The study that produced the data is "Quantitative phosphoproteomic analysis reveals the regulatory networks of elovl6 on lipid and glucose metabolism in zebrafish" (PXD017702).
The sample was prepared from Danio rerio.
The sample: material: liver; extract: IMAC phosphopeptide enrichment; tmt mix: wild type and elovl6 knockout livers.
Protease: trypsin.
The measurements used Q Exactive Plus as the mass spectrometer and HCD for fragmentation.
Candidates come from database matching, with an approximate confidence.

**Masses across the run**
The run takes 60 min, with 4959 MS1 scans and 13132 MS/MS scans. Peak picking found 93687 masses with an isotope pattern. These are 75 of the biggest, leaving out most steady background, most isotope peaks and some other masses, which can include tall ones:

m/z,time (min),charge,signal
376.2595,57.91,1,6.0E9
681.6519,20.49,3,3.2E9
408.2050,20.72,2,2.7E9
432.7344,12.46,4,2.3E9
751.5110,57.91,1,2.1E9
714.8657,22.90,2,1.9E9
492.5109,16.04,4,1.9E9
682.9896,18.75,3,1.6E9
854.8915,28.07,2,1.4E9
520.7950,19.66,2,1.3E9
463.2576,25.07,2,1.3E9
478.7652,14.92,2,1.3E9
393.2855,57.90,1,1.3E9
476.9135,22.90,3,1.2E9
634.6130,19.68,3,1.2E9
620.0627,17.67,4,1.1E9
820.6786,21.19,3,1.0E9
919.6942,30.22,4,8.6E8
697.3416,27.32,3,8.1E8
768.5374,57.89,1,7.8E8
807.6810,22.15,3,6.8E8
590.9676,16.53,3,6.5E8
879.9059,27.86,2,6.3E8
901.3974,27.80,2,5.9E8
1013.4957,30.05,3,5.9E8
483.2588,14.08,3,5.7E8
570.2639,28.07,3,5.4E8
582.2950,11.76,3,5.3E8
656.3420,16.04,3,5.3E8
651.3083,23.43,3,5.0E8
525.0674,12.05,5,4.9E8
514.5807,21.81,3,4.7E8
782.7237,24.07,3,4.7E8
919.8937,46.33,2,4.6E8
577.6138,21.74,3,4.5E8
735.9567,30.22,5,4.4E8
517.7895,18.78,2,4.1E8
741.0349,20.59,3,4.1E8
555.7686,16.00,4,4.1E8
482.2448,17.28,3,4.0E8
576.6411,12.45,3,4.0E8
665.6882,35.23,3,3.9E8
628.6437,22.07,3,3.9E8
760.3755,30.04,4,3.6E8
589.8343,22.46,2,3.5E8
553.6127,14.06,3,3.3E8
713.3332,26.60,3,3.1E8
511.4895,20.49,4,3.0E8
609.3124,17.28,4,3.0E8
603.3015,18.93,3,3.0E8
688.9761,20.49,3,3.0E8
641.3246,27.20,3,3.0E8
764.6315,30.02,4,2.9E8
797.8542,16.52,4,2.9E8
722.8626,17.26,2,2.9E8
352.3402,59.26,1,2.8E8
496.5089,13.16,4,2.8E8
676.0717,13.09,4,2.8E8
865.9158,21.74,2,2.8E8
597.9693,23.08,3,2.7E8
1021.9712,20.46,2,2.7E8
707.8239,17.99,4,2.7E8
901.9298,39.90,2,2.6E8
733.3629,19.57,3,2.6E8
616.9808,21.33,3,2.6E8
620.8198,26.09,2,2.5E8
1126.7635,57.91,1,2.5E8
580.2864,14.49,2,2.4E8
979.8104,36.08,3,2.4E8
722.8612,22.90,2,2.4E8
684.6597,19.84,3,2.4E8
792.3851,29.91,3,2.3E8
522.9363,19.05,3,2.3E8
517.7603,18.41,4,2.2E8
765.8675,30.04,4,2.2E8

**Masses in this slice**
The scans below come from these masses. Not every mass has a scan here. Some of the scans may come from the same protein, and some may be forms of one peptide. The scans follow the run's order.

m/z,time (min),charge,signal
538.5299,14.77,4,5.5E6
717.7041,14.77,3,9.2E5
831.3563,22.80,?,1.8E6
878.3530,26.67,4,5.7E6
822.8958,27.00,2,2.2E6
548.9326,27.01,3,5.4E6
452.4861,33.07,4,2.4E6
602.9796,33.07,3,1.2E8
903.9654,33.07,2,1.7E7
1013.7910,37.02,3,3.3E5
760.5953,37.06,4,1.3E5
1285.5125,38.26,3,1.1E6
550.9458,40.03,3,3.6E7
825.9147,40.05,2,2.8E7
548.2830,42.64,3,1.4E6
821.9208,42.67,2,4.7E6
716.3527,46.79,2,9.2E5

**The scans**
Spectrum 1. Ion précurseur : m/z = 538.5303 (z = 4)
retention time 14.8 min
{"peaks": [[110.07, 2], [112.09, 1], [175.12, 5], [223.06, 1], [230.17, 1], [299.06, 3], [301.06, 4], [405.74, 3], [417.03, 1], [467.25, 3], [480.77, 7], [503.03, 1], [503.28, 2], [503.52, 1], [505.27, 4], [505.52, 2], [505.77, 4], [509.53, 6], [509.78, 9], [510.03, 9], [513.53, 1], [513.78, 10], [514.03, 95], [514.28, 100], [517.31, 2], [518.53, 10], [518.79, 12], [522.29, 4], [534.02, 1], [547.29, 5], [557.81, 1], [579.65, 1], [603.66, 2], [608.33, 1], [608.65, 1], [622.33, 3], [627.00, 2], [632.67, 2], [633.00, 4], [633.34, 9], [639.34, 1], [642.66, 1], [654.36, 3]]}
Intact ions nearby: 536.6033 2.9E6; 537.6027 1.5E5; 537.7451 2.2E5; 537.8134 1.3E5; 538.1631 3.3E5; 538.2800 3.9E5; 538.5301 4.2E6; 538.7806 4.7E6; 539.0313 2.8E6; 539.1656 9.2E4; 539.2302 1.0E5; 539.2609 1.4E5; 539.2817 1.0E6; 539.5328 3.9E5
Proposed peptides:
1. [+229.1629]-EK[+229.1629]EDT[+79.9663]AERHTVAAR (prob. 0.99)
Source protein: Protein GOLM2 (golm2, E7FBP9)
Assignments:
H immonium	110.07
R-NH3 immonium	112.09
y(1)	175.12
whole tag	230.17
y(7) 2+	405.74
b(4) 2+	480.77
y(9) 2+	505.77
prec-H3PO4 4+	514.03
prec-H3PO4 4+ isotope	514.28
y(5)	517.31
b(5)-H3PO4 2+	522.29
prec-H2O 4+	534.02
y(10)-H3PO4 2+	547.29
b(6)-H3PO4 2+	557.81
b(7)-H3PO4 2+	622.33
y(6)	654.36

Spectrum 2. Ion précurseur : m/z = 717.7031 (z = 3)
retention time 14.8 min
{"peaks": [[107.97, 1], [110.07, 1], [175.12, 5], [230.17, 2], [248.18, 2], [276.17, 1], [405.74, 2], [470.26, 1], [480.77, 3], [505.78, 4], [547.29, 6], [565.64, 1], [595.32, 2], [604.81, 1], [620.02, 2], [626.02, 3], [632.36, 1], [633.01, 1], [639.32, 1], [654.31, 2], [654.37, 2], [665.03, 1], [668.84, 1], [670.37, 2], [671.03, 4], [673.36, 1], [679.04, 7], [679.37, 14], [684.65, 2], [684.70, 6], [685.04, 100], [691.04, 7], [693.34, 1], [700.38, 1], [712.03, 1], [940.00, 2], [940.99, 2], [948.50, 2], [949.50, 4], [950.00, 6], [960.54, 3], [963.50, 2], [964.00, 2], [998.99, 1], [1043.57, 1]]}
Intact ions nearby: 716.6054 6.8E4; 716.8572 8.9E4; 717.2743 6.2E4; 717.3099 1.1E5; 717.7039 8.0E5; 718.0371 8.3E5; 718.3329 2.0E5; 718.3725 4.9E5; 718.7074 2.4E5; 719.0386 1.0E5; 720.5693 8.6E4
Same neutral mass as scan 1, in a different charge state and at about the same time. Shared peaks include that scan's b(4) 2+, y(1), y(6), y(7) 2+ and y(9) 2+.
Proposed peptides:
1. [+229.1629]-EK[+229.1629]EDT[+79.9663]AERHTVAAR (prob. 0.99)
Source protein: Protein GOLM2 (golm2, E7FBP9)
Assignments:
H immonium	110.07
y(1)	175.12
whole tag	230.17
y(7) 2+	405.74
y(8) 2+	470.26
b(4) 2+	480.77
y(9) 2+	505.78
y(10)-H3PO4 2+	547.29
y(11)-H3PO4 2+	604.81
y(6)	654.37
prec-H3PO4 3+	685.04
b(8)-H3PO4 2+	700.38
prec-NH3 3+	712.03
b(13)-H3PO4 2+	940.00
b(4)	960.54
b(5)-H3PO4	1043.57

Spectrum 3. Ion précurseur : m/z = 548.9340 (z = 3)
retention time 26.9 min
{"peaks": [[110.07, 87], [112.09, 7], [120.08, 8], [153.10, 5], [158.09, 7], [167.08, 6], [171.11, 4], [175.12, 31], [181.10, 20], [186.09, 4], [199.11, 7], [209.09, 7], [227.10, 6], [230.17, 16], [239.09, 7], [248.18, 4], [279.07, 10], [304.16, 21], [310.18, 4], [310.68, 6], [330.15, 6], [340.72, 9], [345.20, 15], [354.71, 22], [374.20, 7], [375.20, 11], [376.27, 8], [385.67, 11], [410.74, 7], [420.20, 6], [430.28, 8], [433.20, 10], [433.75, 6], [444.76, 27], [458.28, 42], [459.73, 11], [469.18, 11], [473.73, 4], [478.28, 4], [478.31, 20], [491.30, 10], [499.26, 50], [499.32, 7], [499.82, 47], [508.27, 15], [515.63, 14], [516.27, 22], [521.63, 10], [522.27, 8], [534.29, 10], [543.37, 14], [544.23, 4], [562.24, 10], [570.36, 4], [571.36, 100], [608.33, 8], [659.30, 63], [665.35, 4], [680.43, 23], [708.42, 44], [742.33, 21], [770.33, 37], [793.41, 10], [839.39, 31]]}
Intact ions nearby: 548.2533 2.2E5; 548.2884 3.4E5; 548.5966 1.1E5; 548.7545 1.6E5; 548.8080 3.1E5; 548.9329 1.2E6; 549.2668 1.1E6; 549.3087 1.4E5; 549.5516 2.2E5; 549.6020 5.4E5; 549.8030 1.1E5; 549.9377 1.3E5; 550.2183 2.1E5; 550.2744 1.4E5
Proposed peptides:
1. [+229.1629]-DLLHPT[+79.9663]PEEER (prob. 0.99)
Source protein: 40S ribosomal protein S27 (rps27.1, Q4VBV2)
Assignments:
H immonium	110.07
R-NH3 immonium	112.09
y(1)-NH3	158.09
y(1)	175.12
PE-CO internal	199.11
PE-H2O internal	209.09
PE internal	227.10
whole tag	230.17
PT[+79.9663] internal	279.07
y(2)	304.16
y(5) 2+	330.15
b(1)	345.20
b(4) 2+	354.71
y(7)-H3PO4 2+	420.20
a(2)	430.28
y(3)	433.20
b(6)-H3PO4 2+	444.76
b(2)	458.28
y(7) 2+	469.18
prec-H3PO4 3+	516.27
a(3)	543.37
y(4)-H2O	544.23
y(4)	562.24
b(3)	571.36
y(5)	659.30
a(4)	680.43
b(4)	708.42
y(6)-H3PO4	742.33
y(7)-H3PO4	839.39

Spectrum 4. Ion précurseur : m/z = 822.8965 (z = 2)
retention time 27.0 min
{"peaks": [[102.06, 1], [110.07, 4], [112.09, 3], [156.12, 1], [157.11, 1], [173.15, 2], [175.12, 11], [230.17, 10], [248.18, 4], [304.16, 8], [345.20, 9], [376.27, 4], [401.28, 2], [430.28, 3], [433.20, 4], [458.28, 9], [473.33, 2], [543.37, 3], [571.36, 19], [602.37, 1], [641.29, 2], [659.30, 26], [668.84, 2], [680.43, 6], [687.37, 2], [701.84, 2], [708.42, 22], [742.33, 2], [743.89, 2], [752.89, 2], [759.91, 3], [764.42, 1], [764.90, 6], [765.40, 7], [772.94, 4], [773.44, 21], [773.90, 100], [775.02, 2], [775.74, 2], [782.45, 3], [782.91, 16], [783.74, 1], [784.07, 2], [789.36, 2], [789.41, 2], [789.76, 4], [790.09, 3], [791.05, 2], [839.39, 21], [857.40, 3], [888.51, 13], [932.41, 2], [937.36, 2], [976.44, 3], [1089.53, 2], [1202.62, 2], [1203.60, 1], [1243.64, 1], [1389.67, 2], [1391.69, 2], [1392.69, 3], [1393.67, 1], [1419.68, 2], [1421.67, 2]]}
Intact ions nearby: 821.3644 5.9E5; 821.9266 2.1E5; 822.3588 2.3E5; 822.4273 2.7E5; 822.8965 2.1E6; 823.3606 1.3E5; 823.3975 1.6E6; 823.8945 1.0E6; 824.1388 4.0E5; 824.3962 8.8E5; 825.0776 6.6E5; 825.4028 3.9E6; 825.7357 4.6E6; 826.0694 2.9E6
The same neutral mass as scan 3, in a different charge state and at about the same time. Recurring here: that scan's b(1), b(2), b(3), b(4), y(1), y(2), y(3) and y(5).
Proposed peptides:
1. [+229.1629]-DLLHPT[+79.9663]PEEER (prob. 0.99)
Source protein: 40S ribosomal protein S27 (rps27.1, Q4VBV2)
Assignments:
E immonium	102.06
H immonium	110.07
R-NH3 immonium	112.09
y(1)-H2O	157.11
y(1)	175.12
whole tag	230.17
y(2)	304.16
b(1)	345.20
a(2)	430.28
y(3)	433.20
b(2)	458.28
a(3)	543.37
b(3)	571.36
y(5)-H2O	641.29
y(5)	659.30
a(4)	680.43
b(4)	708.42
y(6)-H3PO4	742.33
prec-H3PO4 2+	773.90
y(7)-H3PO4	839.39
b(6)-H3PO4	888.51
y(7)	937.36
y(8)-H3PO4	976.44
y(9)-H3PO4	1089.53
b(9)-H3PO4	1243.64

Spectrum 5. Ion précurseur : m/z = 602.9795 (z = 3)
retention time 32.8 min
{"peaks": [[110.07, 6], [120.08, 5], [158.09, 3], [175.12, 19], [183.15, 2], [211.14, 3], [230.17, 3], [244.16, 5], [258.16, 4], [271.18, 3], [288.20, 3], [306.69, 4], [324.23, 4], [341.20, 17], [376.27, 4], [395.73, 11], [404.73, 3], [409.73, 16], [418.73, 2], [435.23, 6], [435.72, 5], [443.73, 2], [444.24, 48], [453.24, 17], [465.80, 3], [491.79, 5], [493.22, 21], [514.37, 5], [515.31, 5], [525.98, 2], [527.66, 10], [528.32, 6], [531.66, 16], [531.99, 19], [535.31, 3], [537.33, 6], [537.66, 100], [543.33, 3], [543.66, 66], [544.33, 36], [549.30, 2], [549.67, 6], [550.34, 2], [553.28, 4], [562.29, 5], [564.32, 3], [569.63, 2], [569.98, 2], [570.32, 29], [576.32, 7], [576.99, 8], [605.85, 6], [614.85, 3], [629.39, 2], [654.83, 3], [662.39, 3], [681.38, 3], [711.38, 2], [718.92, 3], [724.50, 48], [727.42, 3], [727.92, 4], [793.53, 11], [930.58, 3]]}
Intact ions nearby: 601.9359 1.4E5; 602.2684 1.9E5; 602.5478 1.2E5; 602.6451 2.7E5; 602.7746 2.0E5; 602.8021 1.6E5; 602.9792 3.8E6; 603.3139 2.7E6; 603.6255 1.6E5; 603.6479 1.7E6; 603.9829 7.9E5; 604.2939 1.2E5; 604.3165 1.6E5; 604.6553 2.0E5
Proposed peptides:
1. [+229.1629]-REPS[+79.9663]HS[+79.9663]PILILR (prob. 0.99)
Source protein: Si:dkey-67c22.2 (sona, A0A8N7UZ56)
Assignments:
H immonium	110.07
y(1)-NH3	158.09
y(1)	175.12
whole tag	230.17
b(2) 2+	258.16
y(2)-NH3	271.18
y(2)	288.20
b(3) 2+	306.69
PIL internal	324.23
b(4)-H3PO4 2+	341.20
b(5)-H3PO4 2+	409.73
y(8)-H3PO4 2+	465.80
b(6)-H3PO4 2+	493.22
y(4)	514.37
b(2)	515.31
prec-H3PO4 3+	570.32
b(9)-H3PO4 2+	654.83
b(4)-H3PO4	681.38
b(10)-H3PO4 2+	711.38
y(6)	724.50
y(7)-H3PO4	793.53
y(8)-H3PO4	930.58

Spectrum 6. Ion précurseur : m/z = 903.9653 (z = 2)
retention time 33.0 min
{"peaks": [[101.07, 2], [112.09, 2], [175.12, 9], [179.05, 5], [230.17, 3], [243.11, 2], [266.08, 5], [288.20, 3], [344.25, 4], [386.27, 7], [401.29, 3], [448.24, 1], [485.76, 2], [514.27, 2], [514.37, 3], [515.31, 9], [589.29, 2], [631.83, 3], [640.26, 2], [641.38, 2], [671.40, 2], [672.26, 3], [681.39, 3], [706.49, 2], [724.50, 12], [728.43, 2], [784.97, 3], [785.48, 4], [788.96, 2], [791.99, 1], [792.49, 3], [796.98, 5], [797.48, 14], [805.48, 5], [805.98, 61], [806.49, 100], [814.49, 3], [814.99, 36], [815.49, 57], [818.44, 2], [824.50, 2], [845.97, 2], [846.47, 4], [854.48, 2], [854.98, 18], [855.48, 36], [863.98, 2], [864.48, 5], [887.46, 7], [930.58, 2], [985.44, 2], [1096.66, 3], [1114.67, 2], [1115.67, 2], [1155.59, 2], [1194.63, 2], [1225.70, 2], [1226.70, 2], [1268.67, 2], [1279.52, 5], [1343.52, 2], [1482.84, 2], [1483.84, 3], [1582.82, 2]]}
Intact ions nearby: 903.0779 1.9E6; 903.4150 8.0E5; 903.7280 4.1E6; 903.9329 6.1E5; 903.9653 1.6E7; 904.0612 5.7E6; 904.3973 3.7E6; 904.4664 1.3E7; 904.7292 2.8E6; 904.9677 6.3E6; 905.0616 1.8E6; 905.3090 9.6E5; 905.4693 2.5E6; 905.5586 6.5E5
The same neutral mass as scan 5, in a different charge state and at about the same time. The peaks in common include scan 5's b(2), y(1), y(2), y(4) and y(6).
Proposed peptides:
1. [+229.1629]-REPS[+79.9663]HS[+79.9663]PILILR (prob. 0.90)
Source protein: Si:dkey-67c22.2 (sona, A0A8N7UZ56)
Assignments:
R-NH3 immonium	112.09
y(1)	175.12
whole tag	230.17
y(2)	288.20
b(1)	386.27
y(3)	401.29
y(4)	514.37
b(2)	515.31
b(4)-H3PO4	681.39
y(6)	724.50
b(5)-H3PO4	818.44
prec-H3PO4 2+	854.98
prec-H3PO4 2+ isotope	855.48
y(8)-H3PO4	930.58
b(6)-H3PO4	985.44
y(10)-H3PO4	1194.63

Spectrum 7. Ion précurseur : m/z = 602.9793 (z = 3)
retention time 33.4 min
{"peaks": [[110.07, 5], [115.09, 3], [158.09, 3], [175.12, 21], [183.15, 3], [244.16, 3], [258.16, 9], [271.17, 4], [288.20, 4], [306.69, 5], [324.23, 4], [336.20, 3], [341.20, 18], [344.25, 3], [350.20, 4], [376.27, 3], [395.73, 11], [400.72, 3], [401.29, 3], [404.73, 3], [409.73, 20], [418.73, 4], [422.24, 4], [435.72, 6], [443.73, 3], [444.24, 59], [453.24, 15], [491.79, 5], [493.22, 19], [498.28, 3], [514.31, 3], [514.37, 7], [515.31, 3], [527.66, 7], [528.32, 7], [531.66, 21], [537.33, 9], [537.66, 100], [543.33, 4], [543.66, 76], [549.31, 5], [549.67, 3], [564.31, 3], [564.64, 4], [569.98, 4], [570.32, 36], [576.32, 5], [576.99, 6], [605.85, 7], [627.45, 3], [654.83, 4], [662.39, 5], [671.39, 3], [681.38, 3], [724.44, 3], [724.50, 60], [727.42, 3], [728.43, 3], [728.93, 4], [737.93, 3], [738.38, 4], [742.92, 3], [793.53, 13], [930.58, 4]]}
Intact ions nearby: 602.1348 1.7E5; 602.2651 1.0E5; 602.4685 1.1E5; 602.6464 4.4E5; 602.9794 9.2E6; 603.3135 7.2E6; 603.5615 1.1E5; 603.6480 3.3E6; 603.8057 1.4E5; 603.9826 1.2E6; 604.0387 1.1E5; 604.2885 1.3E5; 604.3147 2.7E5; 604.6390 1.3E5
The same neutral mass as scan 6, in a different charge state and at about the same time. Recurring here: that scan's b(2), y(1), y(2), y(3), y(4) and y(6).
Proposed peptides:
1. [+229.1629]-REPS[+79.9663]HS[+79.9663]PILILR (prob. 0.99)
Source protein: Si:dkey-67c22.2 (sona, A0A8N7UZ56)
Assignments:
H immonium	110.07
y(1)-NH3	158.09
y(1)	175.12
b(2) 2+	258.16
y(2)-NH3	271.17
y(2)	288.20
b(3) 2+	306.69
PIL internal	324.23
b(4)-H3PO4 2+	341.20
y(3)	401.29
b(5)-H3PO4 2+	409.73
b(6)-H3PO4 2+	493.22
b(2)-NH3	498.28
y(4)	514.37
b(2)	515.31
prec-H3PO4 3+	570.32
y(5)	627.45
b(9)-H3PO4 2+	654.83
b(4)-H3PO4	681.38
y(6)	724.50
y(7)-H3PO4	793.53
y(8)-H3PO4	930.58

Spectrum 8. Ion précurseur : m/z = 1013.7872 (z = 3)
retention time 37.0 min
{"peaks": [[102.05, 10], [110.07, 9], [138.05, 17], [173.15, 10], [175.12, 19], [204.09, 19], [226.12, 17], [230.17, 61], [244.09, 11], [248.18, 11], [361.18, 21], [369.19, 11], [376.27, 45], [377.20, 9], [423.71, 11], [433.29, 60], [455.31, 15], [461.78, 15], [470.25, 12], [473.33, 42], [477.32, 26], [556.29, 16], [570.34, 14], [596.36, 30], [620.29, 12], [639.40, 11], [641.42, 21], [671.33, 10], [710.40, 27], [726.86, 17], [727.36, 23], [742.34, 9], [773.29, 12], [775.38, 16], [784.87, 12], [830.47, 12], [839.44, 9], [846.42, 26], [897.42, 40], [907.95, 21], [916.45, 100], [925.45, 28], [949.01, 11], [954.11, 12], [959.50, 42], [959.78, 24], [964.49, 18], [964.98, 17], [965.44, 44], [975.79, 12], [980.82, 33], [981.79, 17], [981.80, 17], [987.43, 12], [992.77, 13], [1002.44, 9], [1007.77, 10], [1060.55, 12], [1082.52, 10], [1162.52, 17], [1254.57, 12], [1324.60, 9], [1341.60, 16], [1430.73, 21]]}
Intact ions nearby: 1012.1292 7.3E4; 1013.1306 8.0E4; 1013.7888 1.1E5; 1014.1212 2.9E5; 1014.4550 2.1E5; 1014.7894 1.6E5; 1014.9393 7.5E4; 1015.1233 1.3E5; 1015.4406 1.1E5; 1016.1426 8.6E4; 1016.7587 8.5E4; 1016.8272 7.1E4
Proposed peptides:
1. [+42.0106]-MDK[+229.1629]EALTS[+79.9663]ENEVSGDDQENYGK[+229.1629] (prob. 0.95)
Source protein: Caspase-7 isoform X1 (casp7, A0AC58GVI2)
Assignments:
E immonium	102.05
whole tag	230.17
y(1)	376.27
b(5) 2+	423.71
y(2)	433.29
y(3)	596.36
y(4)	710.40
b(4)	775.38
y(5)	839.44
b(5)	846.42
b(6)	959.50
prec-H2O 3+	1007.77
b(7)	1060.55
y(7)	1082.52
y(9)	1254.57
y(10)	1341.60

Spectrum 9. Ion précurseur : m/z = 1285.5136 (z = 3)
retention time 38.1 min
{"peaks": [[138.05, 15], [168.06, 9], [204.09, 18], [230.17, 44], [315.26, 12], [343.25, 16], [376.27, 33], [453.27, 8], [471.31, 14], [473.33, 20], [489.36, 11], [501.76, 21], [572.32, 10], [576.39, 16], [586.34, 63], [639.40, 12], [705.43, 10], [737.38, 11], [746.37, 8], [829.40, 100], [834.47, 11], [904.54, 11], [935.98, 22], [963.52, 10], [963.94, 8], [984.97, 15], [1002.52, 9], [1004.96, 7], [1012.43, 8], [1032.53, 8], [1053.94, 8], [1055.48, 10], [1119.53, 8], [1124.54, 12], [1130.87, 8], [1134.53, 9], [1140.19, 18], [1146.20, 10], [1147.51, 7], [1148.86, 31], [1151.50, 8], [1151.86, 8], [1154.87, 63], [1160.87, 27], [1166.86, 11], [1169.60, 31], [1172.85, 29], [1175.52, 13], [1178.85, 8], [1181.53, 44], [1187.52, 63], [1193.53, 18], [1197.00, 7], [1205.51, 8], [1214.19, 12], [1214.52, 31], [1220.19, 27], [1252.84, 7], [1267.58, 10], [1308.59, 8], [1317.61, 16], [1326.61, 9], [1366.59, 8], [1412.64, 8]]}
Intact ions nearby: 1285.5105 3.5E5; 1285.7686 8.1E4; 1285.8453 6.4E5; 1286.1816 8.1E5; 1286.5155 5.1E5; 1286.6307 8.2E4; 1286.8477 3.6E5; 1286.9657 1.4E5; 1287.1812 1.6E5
Proposed peptides:
1. [+229.1629]-IQDC[+57.0215]T[+79.9663]PELEDQNRDT[+79.9663]TS[+79.9663]DHS[+79.9663]EEESLK[+229.1629] (prob. 0.55)
2. [+229.1629]-IQDC[+57.0215]T[+79.9663]PELEDQNRDT[+79.9663]T[+79.9663]SDHS[+79.9663]EEESLK[+229.1629] (prob. 0.25)
3. [+229.1629]-IQDC[+57.0215]T[+79.9663]PELEDQNRDTT[+79.9663]S[+79.9663]DHS[+79.9663]EEESLK[+229.1629] (prob. 0.15)
Same sequence; the site is what is uncertain.
Source protein: Si:dkey-67c22.2 (sona, A0A8N7UZ56)
Assignments under the best match:
whole tag	230.17
a(1)	315.26
b(1)	343.25
y(1)	376.27
b(2)	471.31
y(2)	489.36
y(3)	576.39
b(3)	586.34
y(4)	705.43
b(4)	746.37
b(5)-H3PO4	829.40
y(5)	834.47
y(6)	963.52
b(14) 2+	1012.43
y(7)-H3PO4	1032.53
b(15)-H3PO4 2+	1053.94
y(8)-H3PO4	1169.60
prec-H3PO4 3+	1252.84
y(8)	1267.58
b(10)-H3PO4	1412.64

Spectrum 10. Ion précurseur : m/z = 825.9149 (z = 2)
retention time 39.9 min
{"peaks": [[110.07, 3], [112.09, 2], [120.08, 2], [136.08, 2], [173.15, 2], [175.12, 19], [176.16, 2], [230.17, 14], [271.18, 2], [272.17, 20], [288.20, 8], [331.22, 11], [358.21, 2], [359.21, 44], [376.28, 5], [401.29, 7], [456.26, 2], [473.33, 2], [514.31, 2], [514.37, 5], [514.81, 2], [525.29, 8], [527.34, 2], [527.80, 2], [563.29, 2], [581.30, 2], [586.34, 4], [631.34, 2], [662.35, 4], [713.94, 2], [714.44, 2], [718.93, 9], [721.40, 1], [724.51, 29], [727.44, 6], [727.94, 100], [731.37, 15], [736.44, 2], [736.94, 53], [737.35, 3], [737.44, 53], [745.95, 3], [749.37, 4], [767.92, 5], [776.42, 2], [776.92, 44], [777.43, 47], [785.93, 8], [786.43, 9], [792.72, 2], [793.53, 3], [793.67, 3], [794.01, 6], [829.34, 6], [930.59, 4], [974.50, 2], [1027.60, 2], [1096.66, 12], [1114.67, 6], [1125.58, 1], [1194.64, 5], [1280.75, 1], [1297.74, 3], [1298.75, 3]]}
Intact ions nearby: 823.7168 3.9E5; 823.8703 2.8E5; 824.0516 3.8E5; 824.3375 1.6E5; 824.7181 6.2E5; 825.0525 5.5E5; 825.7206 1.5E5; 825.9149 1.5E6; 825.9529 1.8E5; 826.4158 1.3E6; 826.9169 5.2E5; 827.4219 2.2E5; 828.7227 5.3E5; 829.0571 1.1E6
Against scan 6, this peptide measures about 156.10 Da lighter. Shared peaks include that scan's y(1), y(2), y(3), y(4) and y(6). Shifted by that mass: scan 6's b(2) to 359.21 (b(1) here).
Proposed peptides:
1. [+229.1629]-EPS[+79.9663]HS[+79.9663]PILILR (prob. 0.99)
Source protein: Si:dkey-67c22.2 (sona, A0A8N7UZ56)
Assignments:
H immonium	110.07
R-NH3 immonium	112.09
y(1)	175.12
whole tag	230.17
y(2)-NH3	271.18
y(2)	288.20
a(1)	331.22
b(1)	359.21
y(3)	401.29
b(2)	456.26
y(4)	514.37
b(3)-H3PO4	525.29
b(4)-H3PO4	662.35
y(6)	724.51
prec-H3PO4 2+	776.92
prec-H3PO4 2+ isotope	777.43
y(7)-H3PO4	793.53
b(5)-H3PO4	829.34
y(8)-H3PO4	930.59
y(10)-H3PO4	1194.64

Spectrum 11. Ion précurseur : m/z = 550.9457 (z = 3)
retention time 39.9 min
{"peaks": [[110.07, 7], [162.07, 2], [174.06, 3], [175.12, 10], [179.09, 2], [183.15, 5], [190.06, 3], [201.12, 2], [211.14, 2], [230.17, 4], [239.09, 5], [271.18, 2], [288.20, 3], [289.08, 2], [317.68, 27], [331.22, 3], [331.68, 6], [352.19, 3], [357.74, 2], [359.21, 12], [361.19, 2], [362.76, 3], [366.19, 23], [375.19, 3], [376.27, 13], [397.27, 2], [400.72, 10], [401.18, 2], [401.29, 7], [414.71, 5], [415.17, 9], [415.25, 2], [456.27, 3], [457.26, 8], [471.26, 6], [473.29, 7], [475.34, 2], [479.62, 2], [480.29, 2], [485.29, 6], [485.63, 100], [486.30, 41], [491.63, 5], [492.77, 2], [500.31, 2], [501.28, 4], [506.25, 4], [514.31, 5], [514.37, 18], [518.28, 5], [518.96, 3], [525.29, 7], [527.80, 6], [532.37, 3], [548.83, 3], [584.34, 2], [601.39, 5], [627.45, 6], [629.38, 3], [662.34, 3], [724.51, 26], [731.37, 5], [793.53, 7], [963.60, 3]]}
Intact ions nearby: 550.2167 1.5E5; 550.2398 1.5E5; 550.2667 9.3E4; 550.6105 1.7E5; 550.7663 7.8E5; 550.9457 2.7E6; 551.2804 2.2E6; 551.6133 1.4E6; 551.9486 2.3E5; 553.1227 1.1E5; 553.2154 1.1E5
Same neutral mass as scan 10, at another charge and at about the same time. The peaks in common include scan 10's b(1), b(2), y(1), y(2), y(3), y(4) and y(6).
Proposed peptides:
1. [+229.1629]-EPS[+79.9663]HS[+79.9663]PILILR (prob. 0.99)
Source protein: Si:dkey-67c22.2 (sona, A0A8N7UZ56)
Assignments:
H immonium	110.07
y(1)	175.12
whole tag	230.17
y(2)-NH3	271.18
y(2)	288.20
a(1)	331.22
b(4)-H3PO4 2+	331.68
b(1)	359.21
y(6) 2+	362.76
y(7)-H3PO4 2+	397.27
y(3)	401.29
b(5)-H3PO4 2+	415.17
b(2)	456.27
y(4)	514.37
prec-H3PO4 3+	518.28
b(3)-H3PO4	525.29
y(5)	627.45
b(4)-H3PO4	662.34
y(6)	724.51
y(7)-H3PO4	793.53

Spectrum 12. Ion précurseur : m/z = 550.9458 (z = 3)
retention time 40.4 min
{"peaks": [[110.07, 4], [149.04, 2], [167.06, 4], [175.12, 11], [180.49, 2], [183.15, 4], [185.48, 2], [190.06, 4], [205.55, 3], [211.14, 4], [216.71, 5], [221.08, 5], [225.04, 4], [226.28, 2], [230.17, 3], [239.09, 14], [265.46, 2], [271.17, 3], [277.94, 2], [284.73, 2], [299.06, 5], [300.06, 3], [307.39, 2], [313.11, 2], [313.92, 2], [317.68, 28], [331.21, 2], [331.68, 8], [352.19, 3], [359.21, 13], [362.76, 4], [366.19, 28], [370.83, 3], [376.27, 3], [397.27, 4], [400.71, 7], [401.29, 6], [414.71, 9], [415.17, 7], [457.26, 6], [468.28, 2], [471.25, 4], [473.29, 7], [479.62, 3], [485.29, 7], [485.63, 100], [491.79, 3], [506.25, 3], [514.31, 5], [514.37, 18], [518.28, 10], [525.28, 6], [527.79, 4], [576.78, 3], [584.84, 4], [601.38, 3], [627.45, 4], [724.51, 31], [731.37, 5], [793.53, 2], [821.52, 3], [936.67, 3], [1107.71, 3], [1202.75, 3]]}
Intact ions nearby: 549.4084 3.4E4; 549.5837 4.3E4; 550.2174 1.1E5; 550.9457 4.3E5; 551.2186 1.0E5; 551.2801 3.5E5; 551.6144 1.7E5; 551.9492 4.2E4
Same precursor as scan 11. Recurring here: scan 11's b(1), y(1), y(3), y(4), y(5), y(6) and y(6) 2+.
Proposed peptides:
1. [+229.1629]-EPS[+79.9663]HS[+79.9663]PILILR (prob. 0.99)
Source protein: Si:dkey-67c22.2 (sona, A0A8N7UZ56)
Assignments:
H immonium	110.07
y(1)	175.12
whole tag	230.17
y(2)-NH3	271.17
a(1)	331.21
b(4)-H3PO4 2+	331.68
b(1)	359.21
y(6) 2+	362.76
y(7)-H3PO4 2+	397.27
y(3)	401.29
b(5)-H3PO4 2+	415.17
y(4)	514.37
prec-H3PO4 3+	518.28
b(3)-H3PO4	525.28
b(8)-H3PO4 2+	576.78
y(5)	627.45
y(6)	724.51
y(7)-H3PO4	793.53

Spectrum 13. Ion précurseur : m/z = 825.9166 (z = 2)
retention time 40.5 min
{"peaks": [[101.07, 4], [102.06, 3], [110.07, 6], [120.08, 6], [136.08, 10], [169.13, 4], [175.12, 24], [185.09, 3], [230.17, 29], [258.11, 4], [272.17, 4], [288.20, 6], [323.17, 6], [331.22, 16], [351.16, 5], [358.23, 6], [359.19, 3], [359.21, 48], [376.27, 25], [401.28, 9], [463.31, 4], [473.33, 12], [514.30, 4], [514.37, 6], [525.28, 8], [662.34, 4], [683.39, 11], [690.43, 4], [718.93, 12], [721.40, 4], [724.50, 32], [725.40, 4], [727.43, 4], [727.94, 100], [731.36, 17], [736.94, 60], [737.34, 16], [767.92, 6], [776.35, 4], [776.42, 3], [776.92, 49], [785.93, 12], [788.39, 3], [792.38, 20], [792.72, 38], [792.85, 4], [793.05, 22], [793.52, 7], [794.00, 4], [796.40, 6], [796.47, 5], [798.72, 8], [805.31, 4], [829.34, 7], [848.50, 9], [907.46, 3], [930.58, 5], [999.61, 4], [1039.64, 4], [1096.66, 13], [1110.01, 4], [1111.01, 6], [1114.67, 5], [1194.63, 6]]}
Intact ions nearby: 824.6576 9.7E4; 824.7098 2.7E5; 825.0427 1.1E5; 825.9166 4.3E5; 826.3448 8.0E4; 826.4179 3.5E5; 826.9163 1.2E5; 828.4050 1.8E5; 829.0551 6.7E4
The same neutral mass as scan 12, at another charge and at about the same time. The peaks in common include that scan's b(1), y(1), y(3), y(4) and y(6).
Proposed peptides:
1. [+229.1629]-EPS[+79.9663]HS[+79.9663]PILILR (prob. 0.99)
Source protein: Si:dkey-67c22.2 (sona, A0A8N7UZ56)
Assignments:
E immonium	102.06
H immonium	110.07
y(1)	175.12
whole tag	230.17
y(2)	288.20
a(1)	331.22
b(1)	359.21
y(3)	401.28
y(4)	514.37
b(3)-H3PO4	525.28
b(4)-H3PO4	662.34
y(6)	724.50
prec-H3PO4 2+	776.92
y(7)-H3PO4	793.52
b(5)-H3PO4	829.34
y(8)-H3PO4	930.58
y(10)-H3PO4	1194.63

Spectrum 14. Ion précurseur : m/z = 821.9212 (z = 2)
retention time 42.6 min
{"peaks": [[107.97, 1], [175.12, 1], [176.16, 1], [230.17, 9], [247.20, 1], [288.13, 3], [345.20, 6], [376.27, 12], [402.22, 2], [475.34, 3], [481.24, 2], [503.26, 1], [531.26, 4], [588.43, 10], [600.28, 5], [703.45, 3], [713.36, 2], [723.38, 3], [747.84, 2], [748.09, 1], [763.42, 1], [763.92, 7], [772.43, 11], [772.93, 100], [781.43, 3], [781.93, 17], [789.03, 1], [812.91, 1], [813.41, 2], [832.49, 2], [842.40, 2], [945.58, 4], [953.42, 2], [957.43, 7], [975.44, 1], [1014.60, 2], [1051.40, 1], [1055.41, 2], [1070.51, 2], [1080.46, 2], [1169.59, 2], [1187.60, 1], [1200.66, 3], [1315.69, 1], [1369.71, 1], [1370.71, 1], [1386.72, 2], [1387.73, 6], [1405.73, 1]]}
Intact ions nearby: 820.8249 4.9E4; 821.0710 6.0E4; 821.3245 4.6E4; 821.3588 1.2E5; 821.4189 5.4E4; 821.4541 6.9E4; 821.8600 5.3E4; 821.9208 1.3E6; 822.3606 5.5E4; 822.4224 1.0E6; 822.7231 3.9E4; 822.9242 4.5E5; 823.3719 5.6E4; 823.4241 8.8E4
Proposed peptides:
1. [+229.1629]-DGES[+79.9663]LEDLVK[+229.1629] (prob. 0.99)
Source protein: Plastin-2 (lcp1, Q6P698)
Assignments:
whole tag	230.17
b(1)	345.20
y(1)	376.27
b(2)	402.22
y(2)	475.34
a(3)	503.26
b(3)	531.26
y(3)	588.43
b(4)-H3PO4	600.28
y(4)	703.45
b(5)-H3PO4	713.36
prec-H3PO4 2+	772.93
prec-H2O 2+	812.91
prec-H2O 2+ isotope	813.41
y(5)	832.49
b(6)-H3PO4	842.40
y(6)	945.58
b(7)-H3PO4	957.43
y(7)-H3PO4	1014.60
b(7)	1055.41
b(8)-H3PO4	1070.51
b(9)-H3PO4	1169.59
y(9)-H3PO4	1200.66

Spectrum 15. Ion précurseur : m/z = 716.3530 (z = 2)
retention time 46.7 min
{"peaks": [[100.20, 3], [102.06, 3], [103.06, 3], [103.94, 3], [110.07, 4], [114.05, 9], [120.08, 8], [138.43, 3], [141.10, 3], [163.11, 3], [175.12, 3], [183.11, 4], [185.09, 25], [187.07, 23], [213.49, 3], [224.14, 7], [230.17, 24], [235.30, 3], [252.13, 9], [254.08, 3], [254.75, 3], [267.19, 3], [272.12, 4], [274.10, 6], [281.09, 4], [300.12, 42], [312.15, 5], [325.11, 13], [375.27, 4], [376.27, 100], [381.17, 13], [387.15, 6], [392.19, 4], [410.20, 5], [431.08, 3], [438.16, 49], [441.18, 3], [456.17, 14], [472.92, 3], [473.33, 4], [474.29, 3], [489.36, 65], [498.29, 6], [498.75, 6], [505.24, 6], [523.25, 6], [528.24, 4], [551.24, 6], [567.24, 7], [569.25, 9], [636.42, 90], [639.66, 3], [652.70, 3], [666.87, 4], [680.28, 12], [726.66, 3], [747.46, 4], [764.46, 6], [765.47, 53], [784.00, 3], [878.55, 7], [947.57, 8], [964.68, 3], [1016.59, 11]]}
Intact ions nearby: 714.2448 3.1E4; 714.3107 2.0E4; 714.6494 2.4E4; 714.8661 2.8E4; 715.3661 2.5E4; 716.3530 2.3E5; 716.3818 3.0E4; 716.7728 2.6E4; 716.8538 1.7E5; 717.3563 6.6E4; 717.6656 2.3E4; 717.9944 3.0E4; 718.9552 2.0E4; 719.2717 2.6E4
Proposed peptides:
1. [+42.0106]-AADSS[+79.9663]LEFLK[+229.1629] (prob. 0.99)
Source protein: Phospholysine phosphohistidine inorganic pyrophosphate phosphatase (lhpp, A5PLK2)
Assignments:
E immonium	102.06
b(1)	114.05
F immonium	120.08
b(2)	185.09
AD internal	187.07
whole tag	230.17
a(3)	272.12
ADS internal	274.10
S[+79.9663]L internal	281.09
b(3)	300.12
y(1)	376.27
b(4)	387.15
b(5)-H3PO4	456.17
y(6)-H3PO4 2+	474.29
y(2)	489.36
b(6)-H3PO4	569.25
y(3)	636.42
y(4)-H2O	747.46
y(4)	765.47
y(5)	878.55
y(6)-H3PO4	947.57

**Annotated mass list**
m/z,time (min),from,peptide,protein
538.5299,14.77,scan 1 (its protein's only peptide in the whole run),[+229.1629]-EK[+229.1629]EDT[+79.9663]AERHTVAAR,golm2 (rests on one peptide)
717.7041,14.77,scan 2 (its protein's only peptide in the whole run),[+229.1629]-EK[+229.1629]EDT[+79.9663]AERHTVAAR,golm2 (rests on one peptide)
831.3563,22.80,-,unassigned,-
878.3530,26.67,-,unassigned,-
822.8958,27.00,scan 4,[+229.1629]-DLLHPT[+79.9663]PEEER,rps27.1
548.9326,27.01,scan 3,[+229.1629]-DLLHPT[+79.9663]PEEER,rps27.1
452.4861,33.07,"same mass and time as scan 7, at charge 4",[+229.1629]-REPS[+79.9663]HS[+79.9663]PILILR,sona
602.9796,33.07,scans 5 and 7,[+229.1629]-REPS[+79.9663]HS[+79.9663]PILILR,sona
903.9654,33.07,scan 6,[+229.1629]-REPS[+79.9663]HS[+79.9663]PILILR,sona
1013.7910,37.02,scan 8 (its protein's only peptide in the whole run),[+42.0106]-MDK[+229.1629]EALTS[+79.9663]ENEVSGDDQENYGK[+229.1629],casp7 (rests on one peptide)
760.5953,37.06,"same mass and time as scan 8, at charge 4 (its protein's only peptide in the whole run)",[+42.0106]-MDK[+229.1629]EALTS[+79.9663]ENEVSGDDQENYGK[+229.1629],casp7 (rests on one peptide)
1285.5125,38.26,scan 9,[+229.1629]-IQDC[+57.0215]T[+79.9663]PELEDQNRDT[+79.9663]TS[+79.9663]DHS[+79.9663]EEESLK[+229.1629] (site uncertain),sona
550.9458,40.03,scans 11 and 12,[+229.1629]-EPS[+79.9663]HS[+79.9663]PILILR,sona
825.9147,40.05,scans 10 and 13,[+229.1629]-EPS[+79.9663]HS[+79.9663]PILILR,sona
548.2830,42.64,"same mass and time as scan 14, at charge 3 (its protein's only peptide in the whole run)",[+229.1629]-DGES[+79.9663]LEDLVK[+229.1629],lcp1 (rests on one peptide)
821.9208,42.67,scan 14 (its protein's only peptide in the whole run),[+229.1629]-DGES[+79.9663]LEDLVK[+229.1629],lcp1 (rests on one peptide)
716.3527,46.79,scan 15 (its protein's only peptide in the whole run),[+42.0106]-AADSS[+79.9663]LEFLK[+229.1629],lhpp (rests on one peptide)

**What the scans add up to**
- Scans 5, 6, 7, 9, 10, 11, 12 and 13: 3 peptides of Si:dkey-67c22.2 (sona, A0A8N7UZ56). These scans cover residues 177-202 and 863-874 of its 1069 residues.